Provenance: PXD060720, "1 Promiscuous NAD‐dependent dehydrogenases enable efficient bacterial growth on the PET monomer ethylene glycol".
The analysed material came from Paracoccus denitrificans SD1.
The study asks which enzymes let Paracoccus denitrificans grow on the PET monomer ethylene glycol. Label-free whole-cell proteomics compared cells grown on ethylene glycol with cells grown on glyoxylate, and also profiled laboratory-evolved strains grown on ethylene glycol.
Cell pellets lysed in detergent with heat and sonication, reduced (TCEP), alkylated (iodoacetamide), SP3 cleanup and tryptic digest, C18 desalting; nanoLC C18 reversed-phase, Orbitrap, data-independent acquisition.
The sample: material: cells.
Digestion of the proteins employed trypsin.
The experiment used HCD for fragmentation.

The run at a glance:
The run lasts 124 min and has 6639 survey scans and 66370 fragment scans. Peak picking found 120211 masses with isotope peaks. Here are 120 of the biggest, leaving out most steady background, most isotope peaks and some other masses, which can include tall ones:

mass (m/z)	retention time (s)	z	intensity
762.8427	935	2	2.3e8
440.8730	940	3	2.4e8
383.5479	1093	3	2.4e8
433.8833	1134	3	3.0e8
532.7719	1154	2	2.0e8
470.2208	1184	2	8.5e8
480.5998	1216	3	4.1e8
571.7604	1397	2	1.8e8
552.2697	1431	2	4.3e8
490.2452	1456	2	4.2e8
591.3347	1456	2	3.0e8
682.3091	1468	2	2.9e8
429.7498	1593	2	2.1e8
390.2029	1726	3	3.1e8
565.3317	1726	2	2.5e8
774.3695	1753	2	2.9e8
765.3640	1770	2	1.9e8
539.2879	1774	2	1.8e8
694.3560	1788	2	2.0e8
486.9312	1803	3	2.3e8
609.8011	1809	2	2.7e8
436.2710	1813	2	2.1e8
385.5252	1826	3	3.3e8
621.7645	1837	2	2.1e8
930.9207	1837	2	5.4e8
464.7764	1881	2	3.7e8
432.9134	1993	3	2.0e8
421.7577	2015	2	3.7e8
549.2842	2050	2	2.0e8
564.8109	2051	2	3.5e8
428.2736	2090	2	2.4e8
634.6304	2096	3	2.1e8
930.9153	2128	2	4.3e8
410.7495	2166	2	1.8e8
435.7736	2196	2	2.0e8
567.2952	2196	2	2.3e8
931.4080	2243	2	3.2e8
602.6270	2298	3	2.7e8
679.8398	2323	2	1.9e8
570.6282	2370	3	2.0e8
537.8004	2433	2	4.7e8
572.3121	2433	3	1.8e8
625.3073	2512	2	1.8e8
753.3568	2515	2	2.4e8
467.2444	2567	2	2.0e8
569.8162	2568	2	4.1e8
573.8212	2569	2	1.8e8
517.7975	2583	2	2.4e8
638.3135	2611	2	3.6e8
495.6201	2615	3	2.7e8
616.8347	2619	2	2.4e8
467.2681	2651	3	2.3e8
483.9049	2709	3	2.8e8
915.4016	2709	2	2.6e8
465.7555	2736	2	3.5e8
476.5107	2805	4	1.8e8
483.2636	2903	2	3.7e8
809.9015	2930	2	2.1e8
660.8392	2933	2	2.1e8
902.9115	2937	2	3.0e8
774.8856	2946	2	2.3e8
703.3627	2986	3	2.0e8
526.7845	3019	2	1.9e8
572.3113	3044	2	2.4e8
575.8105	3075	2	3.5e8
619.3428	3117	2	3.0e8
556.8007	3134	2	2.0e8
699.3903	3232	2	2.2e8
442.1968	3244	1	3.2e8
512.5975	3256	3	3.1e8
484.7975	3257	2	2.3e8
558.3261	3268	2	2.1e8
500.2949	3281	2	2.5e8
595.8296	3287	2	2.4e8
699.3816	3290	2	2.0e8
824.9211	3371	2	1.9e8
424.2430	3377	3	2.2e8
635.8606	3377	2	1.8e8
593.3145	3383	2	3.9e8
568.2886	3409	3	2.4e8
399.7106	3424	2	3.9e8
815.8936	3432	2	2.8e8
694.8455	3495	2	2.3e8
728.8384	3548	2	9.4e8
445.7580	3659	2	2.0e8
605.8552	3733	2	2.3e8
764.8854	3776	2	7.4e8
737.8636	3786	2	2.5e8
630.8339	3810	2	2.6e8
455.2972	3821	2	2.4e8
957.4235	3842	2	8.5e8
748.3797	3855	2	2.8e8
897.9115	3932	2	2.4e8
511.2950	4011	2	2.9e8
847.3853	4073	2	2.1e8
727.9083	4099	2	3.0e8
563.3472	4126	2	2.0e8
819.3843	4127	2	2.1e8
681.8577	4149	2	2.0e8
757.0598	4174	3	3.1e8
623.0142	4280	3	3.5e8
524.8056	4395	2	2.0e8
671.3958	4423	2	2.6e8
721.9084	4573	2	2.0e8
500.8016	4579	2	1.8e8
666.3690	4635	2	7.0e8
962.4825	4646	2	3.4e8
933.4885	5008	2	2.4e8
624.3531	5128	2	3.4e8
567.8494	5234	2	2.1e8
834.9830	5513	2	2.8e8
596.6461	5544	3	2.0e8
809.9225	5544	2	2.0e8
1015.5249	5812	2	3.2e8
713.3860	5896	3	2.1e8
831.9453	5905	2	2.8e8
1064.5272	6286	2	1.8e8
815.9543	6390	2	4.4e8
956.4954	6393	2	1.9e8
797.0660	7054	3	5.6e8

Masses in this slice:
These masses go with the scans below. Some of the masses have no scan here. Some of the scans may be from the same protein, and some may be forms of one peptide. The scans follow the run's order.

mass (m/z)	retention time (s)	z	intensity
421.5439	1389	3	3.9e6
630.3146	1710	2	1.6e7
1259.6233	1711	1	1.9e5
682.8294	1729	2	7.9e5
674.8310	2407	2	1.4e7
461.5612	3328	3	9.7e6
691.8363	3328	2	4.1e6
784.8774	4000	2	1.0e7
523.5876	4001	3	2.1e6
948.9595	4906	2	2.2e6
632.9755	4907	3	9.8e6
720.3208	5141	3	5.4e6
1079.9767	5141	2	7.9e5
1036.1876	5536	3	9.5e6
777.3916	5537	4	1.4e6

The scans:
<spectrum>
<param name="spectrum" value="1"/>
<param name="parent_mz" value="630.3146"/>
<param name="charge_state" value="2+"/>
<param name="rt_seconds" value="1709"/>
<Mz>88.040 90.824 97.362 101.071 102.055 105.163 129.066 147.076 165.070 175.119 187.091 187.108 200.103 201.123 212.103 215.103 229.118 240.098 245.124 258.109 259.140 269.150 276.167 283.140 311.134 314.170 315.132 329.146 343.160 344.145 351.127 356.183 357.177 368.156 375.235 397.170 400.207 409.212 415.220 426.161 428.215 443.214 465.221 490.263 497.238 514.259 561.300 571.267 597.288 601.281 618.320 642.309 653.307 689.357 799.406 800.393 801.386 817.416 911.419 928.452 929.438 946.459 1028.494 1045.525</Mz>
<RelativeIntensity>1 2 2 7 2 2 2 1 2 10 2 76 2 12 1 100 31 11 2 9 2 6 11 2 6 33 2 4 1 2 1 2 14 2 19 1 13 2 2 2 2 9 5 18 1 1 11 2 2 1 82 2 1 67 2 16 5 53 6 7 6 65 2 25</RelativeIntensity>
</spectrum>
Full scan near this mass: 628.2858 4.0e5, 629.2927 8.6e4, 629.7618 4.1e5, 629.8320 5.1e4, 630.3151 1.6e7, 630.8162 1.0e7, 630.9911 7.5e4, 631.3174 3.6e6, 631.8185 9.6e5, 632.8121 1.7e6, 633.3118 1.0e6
ID: DVVEQAGADVTR (confident, 99%)
From: Arginine--tRNA ligase (argS, A1B373)
Fragment annotation: 88.040: a_1 | 101.071: immonium Q | 102.055: immonium E | 129.066: int. AG | 175.119: y_1 | 187.108: a_2 | 200.103: int. QA | 201.123: int. VT | 215.103: b_2 | 229.118: int. VE | 240.098: int. EQ-H2O | 258.109: int. EQ | 259.140: y_2-NH3 | 276.167: y_2 | 311.134: int. EQA-H2O | 314.170: b_3 | 315.132: int. AGAD | 329.146: int. EQA | 343.160: int. GADV | 357.177: int. VEQ | 375.235: y_3 | 400.207: y_8-H2O++ | 409.212: y_8++ | 415.220: a_4 | 428.215: int. VEQA | 443.214: b_4 | 465.221: y_9-NH3++ | 490.263: y_4 | 514.259: y_10-H2O++ | 561.300: y_5 | 571.267: b_5 | 618.320: y_6 | 642.309: b_6 | 689.357: y_7 | 799.406: y_8-H2O | 800.393: y_8-NH3 | 817.416: y_8 | 928.452: y_9-H2O | 929.438: y_9-NH3 | 946.459: y_9 | 1028.494: y_10-NH3 | 1045.525: y_10

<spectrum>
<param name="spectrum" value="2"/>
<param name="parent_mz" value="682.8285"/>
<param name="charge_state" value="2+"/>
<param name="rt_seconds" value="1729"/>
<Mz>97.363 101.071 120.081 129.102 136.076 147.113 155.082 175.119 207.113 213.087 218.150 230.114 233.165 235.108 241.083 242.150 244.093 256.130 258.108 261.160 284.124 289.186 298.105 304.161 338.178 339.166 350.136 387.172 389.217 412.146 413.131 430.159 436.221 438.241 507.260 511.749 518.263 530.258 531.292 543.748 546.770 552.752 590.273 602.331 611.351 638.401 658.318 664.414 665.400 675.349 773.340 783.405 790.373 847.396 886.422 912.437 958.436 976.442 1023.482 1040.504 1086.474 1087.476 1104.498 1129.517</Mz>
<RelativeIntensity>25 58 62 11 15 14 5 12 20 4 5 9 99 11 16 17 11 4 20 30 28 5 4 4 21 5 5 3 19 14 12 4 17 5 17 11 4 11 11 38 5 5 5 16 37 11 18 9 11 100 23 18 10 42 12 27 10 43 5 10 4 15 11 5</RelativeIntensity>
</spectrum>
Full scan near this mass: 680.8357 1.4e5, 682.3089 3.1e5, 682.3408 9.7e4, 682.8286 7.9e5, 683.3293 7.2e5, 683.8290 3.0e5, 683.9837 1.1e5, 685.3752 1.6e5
ID: FLQEGDPAAM(+15.99)AAK (confident, 99%)
From: Arginine--tRNA ligase (argS, A1B373)
Fragment annotation: 101.071: immonium Q | 120.081: immonium F | 129.102: y_1-H2O | 147.113: y_1 | 213.087: int. DP | 218.150: y_2 | 230.114: int. QE-CO | 233.165: a_2 | 242.150: int. LQ | 258.108: int. QE | 261.160: b_2 | 284.124: int. DPA | 289.186: y_3 | 338.178: y_7++ | 387.172: int. PAAM(+15.99) | 389.217: b_3 | 430.159: int. QEGD | 436.221: y_4 | 507.260: y_5 | 518.263: b_4 | 543.748: y_11-H2O++ | 552.752: y_11++ | 611.351: y_7-CH4SO | 658.318: y_7-NH3 | 675.349: y_7 | 790.373: y_8 | 847.396: y_9 | 912.437: y_10-CH4SO | 958.436: y_10-H2O | 976.442: y_10 | 1040.504: y_11-CH4SO | 1087.476: y_11-NH3 | 1104.498: y_11

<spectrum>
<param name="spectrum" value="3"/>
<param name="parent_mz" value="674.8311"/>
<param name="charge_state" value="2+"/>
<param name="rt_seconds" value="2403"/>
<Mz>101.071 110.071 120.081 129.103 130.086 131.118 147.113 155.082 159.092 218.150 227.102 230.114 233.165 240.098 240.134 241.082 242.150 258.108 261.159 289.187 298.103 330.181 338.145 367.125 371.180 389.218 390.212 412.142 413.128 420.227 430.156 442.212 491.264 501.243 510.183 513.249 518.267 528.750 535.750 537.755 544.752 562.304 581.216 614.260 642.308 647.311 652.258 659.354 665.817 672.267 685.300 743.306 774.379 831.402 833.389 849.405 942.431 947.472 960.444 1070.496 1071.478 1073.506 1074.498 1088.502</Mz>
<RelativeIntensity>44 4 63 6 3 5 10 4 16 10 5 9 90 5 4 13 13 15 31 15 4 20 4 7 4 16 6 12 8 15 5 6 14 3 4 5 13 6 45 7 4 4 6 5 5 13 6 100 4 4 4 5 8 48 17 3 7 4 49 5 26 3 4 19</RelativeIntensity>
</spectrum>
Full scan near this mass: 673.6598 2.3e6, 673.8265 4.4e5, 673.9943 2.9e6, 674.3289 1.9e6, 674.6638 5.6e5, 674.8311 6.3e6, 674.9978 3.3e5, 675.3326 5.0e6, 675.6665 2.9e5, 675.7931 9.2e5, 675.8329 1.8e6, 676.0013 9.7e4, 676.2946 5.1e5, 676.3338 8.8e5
Relative to scan 2, the neutral mass is about 15.99 Da lighter. Shared peaks include scan 2's b_2, b_3, y_1, y_2 and y_3. Shifted by that mass, divided by the ion's charge: that scan's y_4 to 420.227, y_5 to 491.264, y_7 to 659.354, y_7++ to 330.181, y_8 to 774.379.
ID: FLQEGDPAAMAAK (confident, 99%)
From: Arginine--tRNA ligase (argS, A1B373)
Fragment annotation: 101.071: immonium Q | 120.081: immonium F | 129.103: y_1-H2O | 130.086: y_1-NH3 | 147.113: y_1 | 218.150: y_2 | 230.114: int. QE-CO | 233.165: a_2 | 240.098: int. QE-H2O | 240.134: int. PAA | 242.150: int. LQ | 258.108: int. QE | 261.159: b_2 | 289.187: y_3 | 330.181: y_7++ | 389.218: b_3 | 420.227: y_4 | 430.156: int. QEGD | 442.212: int. PAAMA | 491.264: y_5 | 513.249: int. PAAMAA | 535.750: y_11-H2O++ | 544.752: y_11++ | 562.304: y_6 | 659.354: y_7 | 774.379: y_8 | 831.402: y_9 | 942.431: y_10-H2O | 960.444: y_10 | 1070.496: y_11-H2O | 1071.478: y_11-NH3 | 1088.502: y_11

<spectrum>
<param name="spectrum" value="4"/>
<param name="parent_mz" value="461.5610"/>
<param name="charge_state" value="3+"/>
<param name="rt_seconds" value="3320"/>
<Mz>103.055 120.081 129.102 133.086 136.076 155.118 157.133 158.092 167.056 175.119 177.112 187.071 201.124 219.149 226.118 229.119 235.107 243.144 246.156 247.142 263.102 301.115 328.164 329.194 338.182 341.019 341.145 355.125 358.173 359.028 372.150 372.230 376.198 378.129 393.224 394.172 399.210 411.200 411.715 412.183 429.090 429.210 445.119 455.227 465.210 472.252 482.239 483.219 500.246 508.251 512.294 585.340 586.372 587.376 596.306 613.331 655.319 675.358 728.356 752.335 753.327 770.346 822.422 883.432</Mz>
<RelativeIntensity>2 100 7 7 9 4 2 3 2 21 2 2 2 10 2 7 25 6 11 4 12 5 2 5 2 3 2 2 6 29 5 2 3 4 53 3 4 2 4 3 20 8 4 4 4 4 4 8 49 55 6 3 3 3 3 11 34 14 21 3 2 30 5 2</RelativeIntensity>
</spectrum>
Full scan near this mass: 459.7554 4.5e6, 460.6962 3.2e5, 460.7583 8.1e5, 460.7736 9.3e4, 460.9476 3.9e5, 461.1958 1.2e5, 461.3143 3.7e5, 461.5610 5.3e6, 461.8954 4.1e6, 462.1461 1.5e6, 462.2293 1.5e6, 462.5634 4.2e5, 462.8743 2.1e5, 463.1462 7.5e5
ID: KNDAALDFDFAR (confident, 99%)
From: Arginine--tRNA ligase (argS, A1B373)
Fragment annotation: 120.081: immonium F | 158.092: y_1-NH3 | 175.119: y_1 | 187.071: int. DA | 201.124: int. LD-CO | 226.118: b_2-NH3 | 229.119: int. LD | 235.107: int. DF-CO | 243.144: b_2 | 246.156: y_2 | 263.102: int. DF | 301.115: int. NDA | 328.164: y_5++ | 341.145: b_3-NH3 | 358.173: b_3 | 372.150: int. NDAA | 376.198: y_3-NH3 | 378.129: int. DFD | 393.224: y_3 | 411.200: b_4-H2O | 412.183: b_4-NH3 | 429.210: b_4 | 472.252: a_5 | 482.239: b_5-H2O | 483.219: b_5-NH3 | 500.246: b_5 | 508.251: y_4 | 585.340: a_6 | 596.306: b_6-NH3 | 613.331: b_6 | 655.319: y_5 | 728.356: b_7 | 752.335: y_6-H2O | 753.327: y_6-NH3 | 770.346: y_6 | 883.432: y_7

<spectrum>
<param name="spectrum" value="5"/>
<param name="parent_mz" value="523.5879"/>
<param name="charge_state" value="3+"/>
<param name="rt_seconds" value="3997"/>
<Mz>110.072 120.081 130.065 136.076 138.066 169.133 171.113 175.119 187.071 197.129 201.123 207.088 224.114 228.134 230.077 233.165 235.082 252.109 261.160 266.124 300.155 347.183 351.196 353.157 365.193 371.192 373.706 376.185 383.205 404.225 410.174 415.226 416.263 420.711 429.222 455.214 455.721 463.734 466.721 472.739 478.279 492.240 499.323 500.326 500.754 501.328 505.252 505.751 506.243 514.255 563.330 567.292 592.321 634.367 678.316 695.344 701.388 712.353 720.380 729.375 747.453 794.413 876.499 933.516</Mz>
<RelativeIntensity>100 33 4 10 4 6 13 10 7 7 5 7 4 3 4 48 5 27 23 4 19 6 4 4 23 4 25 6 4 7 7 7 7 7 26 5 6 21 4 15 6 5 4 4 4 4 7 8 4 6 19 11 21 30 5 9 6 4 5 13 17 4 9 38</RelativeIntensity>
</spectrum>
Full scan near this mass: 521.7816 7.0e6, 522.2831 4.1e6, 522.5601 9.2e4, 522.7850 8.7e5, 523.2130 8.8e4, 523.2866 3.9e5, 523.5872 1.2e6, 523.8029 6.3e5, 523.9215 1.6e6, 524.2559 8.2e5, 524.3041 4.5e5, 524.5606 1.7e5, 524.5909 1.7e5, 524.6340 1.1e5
ID: DNPVWYVQYASAR (fairly confident, 90%)
From: Arginine--tRNA ligase (argS, A1B373)
Fragment annotation: 136.076: immonium Y | 175.119: y_1 | 230.077: b_2 | 404.225: y_4 | 567.292: y_5 | 678.316: y_6-NH3 | 695.344: y_6 | 794.413: y_7
Probably co-isolated: IGELAFLQR [z=2] - 171.113: b_2 | 300.155: b_3 | 416.263: y_3 | 563.330: y_4 | 634.367: y_5 | 747.453: y_6 | 933.516: y_8

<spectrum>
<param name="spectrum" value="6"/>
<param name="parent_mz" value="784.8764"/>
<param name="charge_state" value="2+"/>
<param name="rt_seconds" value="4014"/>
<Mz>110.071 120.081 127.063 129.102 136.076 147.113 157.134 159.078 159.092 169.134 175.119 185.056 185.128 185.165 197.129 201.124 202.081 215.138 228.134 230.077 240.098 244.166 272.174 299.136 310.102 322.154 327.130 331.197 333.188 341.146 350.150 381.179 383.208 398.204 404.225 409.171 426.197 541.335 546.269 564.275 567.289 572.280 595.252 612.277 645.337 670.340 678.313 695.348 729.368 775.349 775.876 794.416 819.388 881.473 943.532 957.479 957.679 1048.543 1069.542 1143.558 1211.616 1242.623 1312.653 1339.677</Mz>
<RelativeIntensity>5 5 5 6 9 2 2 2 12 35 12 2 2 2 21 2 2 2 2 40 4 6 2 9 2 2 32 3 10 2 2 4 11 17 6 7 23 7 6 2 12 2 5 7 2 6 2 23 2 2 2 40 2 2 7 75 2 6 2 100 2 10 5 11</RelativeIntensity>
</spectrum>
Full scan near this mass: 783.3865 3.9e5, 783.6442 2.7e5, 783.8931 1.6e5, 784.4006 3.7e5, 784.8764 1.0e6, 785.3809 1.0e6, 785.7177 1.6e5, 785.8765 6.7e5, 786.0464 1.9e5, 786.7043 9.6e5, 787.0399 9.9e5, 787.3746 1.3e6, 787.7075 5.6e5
Same neutral mass as scan 5, in a different charge state and at about the same time. Shared peaks include scan 5's b_2, y_1, y_4, y_5, y_6 and y_7.
ID: DNPVWYVQYASAR (confident, 99%)
From: Arginine--tRNA ligase (argS, A1B373)
Fragment annotation: 136.076: immonium Y | 159.078: int. AS | 159.092: immonium W | 169.134: int. PV-CO | 175.119: y_1 | 197.129: int. PV | 202.081: a_2 | 228.134: int. VQ | 230.077: b_2 | 299.136: a_3 | 310.102: b_3-NH3 | 322.154: int. WY-CO | 327.130: b_3 | 333.188: y_3 | 350.150: int. WY | 383.208: int. PVW | 398.204: a_4 | 404.225: y_4 | 409.171: b_4-NH3 | 426.197: b_4 | 546.269: int. PVWY | 567.289: y_5 | 572.280: y_9++ | 595.252: b_5-NH3 | 612.277: b_5 | 645.337: int. PVWYV | 670.340: y_11++ | 695.348: y_6 | 775.876: p-H2O++ | 794.416: y_7 | 957.479: y_8 | 1143.558: y_9 | 1242.623: y_10 | 1339.677: y_11

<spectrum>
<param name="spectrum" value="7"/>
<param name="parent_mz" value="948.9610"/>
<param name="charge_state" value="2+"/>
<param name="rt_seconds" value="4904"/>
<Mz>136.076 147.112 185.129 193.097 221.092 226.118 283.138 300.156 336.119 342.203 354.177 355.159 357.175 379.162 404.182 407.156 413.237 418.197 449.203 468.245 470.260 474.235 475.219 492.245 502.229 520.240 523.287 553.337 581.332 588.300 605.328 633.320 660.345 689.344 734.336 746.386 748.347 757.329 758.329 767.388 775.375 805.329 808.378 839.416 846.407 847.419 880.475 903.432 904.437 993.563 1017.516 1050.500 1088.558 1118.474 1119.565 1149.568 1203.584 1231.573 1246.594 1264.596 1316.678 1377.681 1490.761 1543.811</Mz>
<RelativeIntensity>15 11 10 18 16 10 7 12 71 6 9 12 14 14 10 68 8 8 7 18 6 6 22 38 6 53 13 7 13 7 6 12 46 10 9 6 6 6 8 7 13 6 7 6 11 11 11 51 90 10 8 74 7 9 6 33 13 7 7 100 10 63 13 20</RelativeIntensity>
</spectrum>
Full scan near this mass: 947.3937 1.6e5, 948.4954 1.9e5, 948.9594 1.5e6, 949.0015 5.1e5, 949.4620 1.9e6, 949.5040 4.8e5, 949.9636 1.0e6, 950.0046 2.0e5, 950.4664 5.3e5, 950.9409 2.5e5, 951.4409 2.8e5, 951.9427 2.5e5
ID: GYDALIDVFGADHGGYVK (confident, 99%)
From: Arginine--tRNA ligase (argS, A1B373)
Fragment annotation: 136.076: immonium Y | 147.112: y_1 | 185.129: int. AL | 193.097: a_2 | 221.092: b_2 | 300.156: int. DAL | 336.119: b_3 | 342.203: int. LID | 379.162: a_4 | 407.156: b_4 | 413.237: int. DALI | 492.245: a_5 | 502.229: b_5-H2O | 520.240: b_5 | 523.287: y_5 | 605.328: a_6 | 633.320: b_6 | 660.345: y_6 | 689.344: y_13++ | 748.347: b_7 | 775.375: y_7 | 846.407: y_8 | 847.419: b_8 | 903.432: y_9 | 1050.500: y_10 | 1149.568: y_11 | 1246.594: y_12-H2O | 1264.596: y_12 | 1377.681: y_13 | 1490.761: y_14
Probably co-isolated: IPQELLDALPPAEAYEK [z=2] - 468.245: b_4 | 581.332: b_5 | 880.475: b_8 | 904.437: y_8 | 993.563: b_9 | 1088.558: y_10 | 1203.584: y_11 | 1316.678: y_12

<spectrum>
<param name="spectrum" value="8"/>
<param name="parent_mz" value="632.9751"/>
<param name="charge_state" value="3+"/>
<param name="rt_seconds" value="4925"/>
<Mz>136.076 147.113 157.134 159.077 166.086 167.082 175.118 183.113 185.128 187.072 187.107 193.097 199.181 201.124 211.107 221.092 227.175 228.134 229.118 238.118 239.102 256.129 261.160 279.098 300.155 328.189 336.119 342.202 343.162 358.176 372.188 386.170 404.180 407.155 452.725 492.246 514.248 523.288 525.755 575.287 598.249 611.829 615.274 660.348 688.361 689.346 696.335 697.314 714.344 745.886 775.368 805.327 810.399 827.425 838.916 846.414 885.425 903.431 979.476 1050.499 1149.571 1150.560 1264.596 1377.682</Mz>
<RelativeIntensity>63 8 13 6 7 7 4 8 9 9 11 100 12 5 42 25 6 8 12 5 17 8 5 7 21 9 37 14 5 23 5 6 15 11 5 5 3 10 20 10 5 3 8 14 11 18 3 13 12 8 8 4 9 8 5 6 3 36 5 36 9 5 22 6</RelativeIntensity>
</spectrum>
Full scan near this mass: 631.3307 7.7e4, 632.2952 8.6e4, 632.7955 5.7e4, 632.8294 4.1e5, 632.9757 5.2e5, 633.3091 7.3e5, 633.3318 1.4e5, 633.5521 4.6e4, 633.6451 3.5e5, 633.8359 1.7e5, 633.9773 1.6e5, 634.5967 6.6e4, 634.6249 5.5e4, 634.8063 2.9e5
Same neutral mass as scan 7, at another charge and at about the same time. Shared peaks include that scan's y_7, y_8, y_9, y_10, y_11, y_12, y_13 and y_13++.
ID: GYDALIDVFGADHGGYVK (confident, 99%)
From: Arginine--tRNA ligase (argS, A1B373)
Fragment annotation: 136.076: immonium Y | 147.113: y_1 | 157.134: int. AL-CO | 159.077: int. DA-CO | 185.128: int. AL | 187.072: int. DA | 193.097: a_2 | 199.181: int. LI-CO | 201.124: int. ID-CO | 221.092: b_2 | 227.175: int. LI | 229.118: int. ID | 279.098: int. YD | 300.155: int. DAL | 328.189: int. IDV | 336.119: b_3 | 342.202: int. LID | 407.155: b_4 | 523.288: y_5 | 525.755: y_10++ | 575.287: y_11++ | 660.348: y_6 | 689.346: y_13++ | 745.886: y_14++ | 775.368: y_7 | 838.916: y_16++ | 846.414: y_8 | 885.425: y_9-H2O | 903.431: y_9 | 1050.499: y_10 | 1149.571: y_11 | 1264.596: y_12 | 1377.682: y_13

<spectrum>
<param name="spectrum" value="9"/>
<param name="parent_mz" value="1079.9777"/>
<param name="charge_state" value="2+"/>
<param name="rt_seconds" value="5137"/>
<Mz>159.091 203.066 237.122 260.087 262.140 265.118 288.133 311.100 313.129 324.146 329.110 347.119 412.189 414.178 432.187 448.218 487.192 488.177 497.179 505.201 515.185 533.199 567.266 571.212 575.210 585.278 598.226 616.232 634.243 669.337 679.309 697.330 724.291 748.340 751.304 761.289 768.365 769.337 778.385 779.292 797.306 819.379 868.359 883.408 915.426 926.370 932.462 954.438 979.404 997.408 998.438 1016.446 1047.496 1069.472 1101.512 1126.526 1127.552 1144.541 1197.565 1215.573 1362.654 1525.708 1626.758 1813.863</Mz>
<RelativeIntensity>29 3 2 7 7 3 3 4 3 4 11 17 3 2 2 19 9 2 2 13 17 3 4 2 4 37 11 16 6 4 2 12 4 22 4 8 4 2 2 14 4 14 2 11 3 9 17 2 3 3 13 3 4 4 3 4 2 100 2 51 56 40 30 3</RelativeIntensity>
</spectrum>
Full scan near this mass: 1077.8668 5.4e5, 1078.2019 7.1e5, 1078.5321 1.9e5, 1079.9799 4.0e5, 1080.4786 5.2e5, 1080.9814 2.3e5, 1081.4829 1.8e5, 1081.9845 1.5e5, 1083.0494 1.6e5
ID: SDGSWTYFAPDIAYHWDK (confident, 99%)
From: Arginine--tRNA ligase (argS, A1B373)
Fragment annotation: 159.091: immonium W | 203.066: b_2 | 237.122: int. TY-CO | 260.087: b_3 | 262.140: y_2 | 265.118: int. TY | 288.133: int. WT | 324.146: int. HW | 329.110: b_4-H2O | 347.119: b_4 | 412.189: int. TYF | 432.187: int. GSWT | 448.218: y_3 | 505.201: a_5 | 515.185: b_5-H2O | 533.199: b_5 | 567.266: y_4-H2O | 585.278: y_4 | 616.232: b_6-H2O | 634.243: b_6 | 697.330: int. PDIAYH | 748.340: y_5 | 779.292: b_7-H2O | 797.306: b_7 | 819.379: y_6 | 926.370: b_8-H2O | 932.462: y_7 | 997.408: b_9-H2O | 1047.496: y_8 | 1126.526: y_9-H2O | 1144.541: y_9 | 1197.565: y_10-H2O | 1215.573: y_10 | 1362.654: y_11 | 1525.708: y_12 | 1626.758: y_13

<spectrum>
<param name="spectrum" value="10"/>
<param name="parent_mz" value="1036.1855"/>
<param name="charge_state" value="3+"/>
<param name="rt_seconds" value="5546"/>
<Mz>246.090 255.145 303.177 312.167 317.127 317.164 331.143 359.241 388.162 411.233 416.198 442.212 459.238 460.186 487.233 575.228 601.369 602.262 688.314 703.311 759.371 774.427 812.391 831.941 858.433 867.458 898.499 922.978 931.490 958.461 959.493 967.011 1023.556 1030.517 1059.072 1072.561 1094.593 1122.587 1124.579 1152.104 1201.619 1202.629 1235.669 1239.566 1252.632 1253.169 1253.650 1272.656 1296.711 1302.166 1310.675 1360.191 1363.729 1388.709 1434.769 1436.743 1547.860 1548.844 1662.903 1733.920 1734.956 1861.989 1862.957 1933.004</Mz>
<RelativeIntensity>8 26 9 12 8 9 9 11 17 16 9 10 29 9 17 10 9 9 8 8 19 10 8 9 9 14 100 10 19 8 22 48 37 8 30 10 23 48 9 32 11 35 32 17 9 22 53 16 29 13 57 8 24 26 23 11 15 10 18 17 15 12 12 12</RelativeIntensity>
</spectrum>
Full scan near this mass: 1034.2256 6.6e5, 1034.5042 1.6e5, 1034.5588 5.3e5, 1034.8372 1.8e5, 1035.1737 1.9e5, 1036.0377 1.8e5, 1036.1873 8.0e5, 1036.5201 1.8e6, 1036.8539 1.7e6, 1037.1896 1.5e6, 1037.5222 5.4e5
ID: AAGMGVDTTDAALAQADLAQLSHPAELELAR (confident, 99%)
From: Arginine--tRNA ligase (argS, A1B373)
Fragment annotation: 246.090: int. GMG | 317.127: int. AGMG | 331.143: b_4 | 359.241: y_3 | 388.162: b_5 | 459.238: a_6 | 487.233: b_6 | 601.369: y_5 | 602.262: b_7 | 703.311: b_8 | 774.427: y_14++ | 831.941: y_15++ | 867.458: y_16++ | 898.499: y_8 | 922.978: y_17-NH3++ | 931.490: y_17++ | 967.011: y_18++ | 1023.556: y_19++ | 1030.517: p-NH3+++ | 1059.072: y_20++ | 1094.593: y_21++ | 1122.587: y_10 | 1152.104: y_22++ | 1202.629: y_23++ | 1235.669: y_11 | 1253.169: y_24++ | 1302.166: y_25-NH3++ | 1310.675: y_25++ | 1360.191: y_26++ | 1363.729: y_12 | 1388.709: y_27++ | 1434.769: y_13 | 1547.860: y_14 | 1662.903: y_15 | 1733.920: y_16 | 1861.989: y_17 | 1933.004: y_18

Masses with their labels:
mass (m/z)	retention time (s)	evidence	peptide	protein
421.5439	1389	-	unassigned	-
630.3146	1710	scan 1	DVVEQAGADVTR	argS
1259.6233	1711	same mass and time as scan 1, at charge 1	DVVEQAGADVTR	argS
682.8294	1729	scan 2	FLQEGDPAAM(+15.99)AAK	argS
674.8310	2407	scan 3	FLQEGDPAAMAAK	argS
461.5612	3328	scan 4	KNDAALDFDFAR	argS
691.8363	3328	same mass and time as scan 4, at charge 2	KNDAALDFDFAR	argS
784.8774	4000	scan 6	DNPVWYVQYASAR	argS
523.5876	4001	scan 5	DNPVWYVQYASAR	argS
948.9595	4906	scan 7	GYDALIDVFGADHGGYVK	argS
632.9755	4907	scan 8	GYDALIDVFGADHGGYVK	argS
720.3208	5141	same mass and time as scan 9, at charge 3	SDGSWTYFAPDIAYHWDK	argS
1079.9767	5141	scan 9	SDGSWTYFAPDIAYHWDK	argS
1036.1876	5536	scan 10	AAGMGVDTTDAALAQADLAQLSHPAELELAR	argS
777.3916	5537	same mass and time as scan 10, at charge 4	AAGMGVDTTDAALAQADLAQLSHPAELELAR	argS

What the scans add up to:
- Scans 1, 2, 3, 4, 5, 6, 7, 8, 9 and 10: 7 peptides of Arginine--tRNA ligase (argS, A1B373). These scans cover residues 324-341, 345-362, 409-420, 427-438, 445-457, 465-495 and 542-554 of its 581 residues.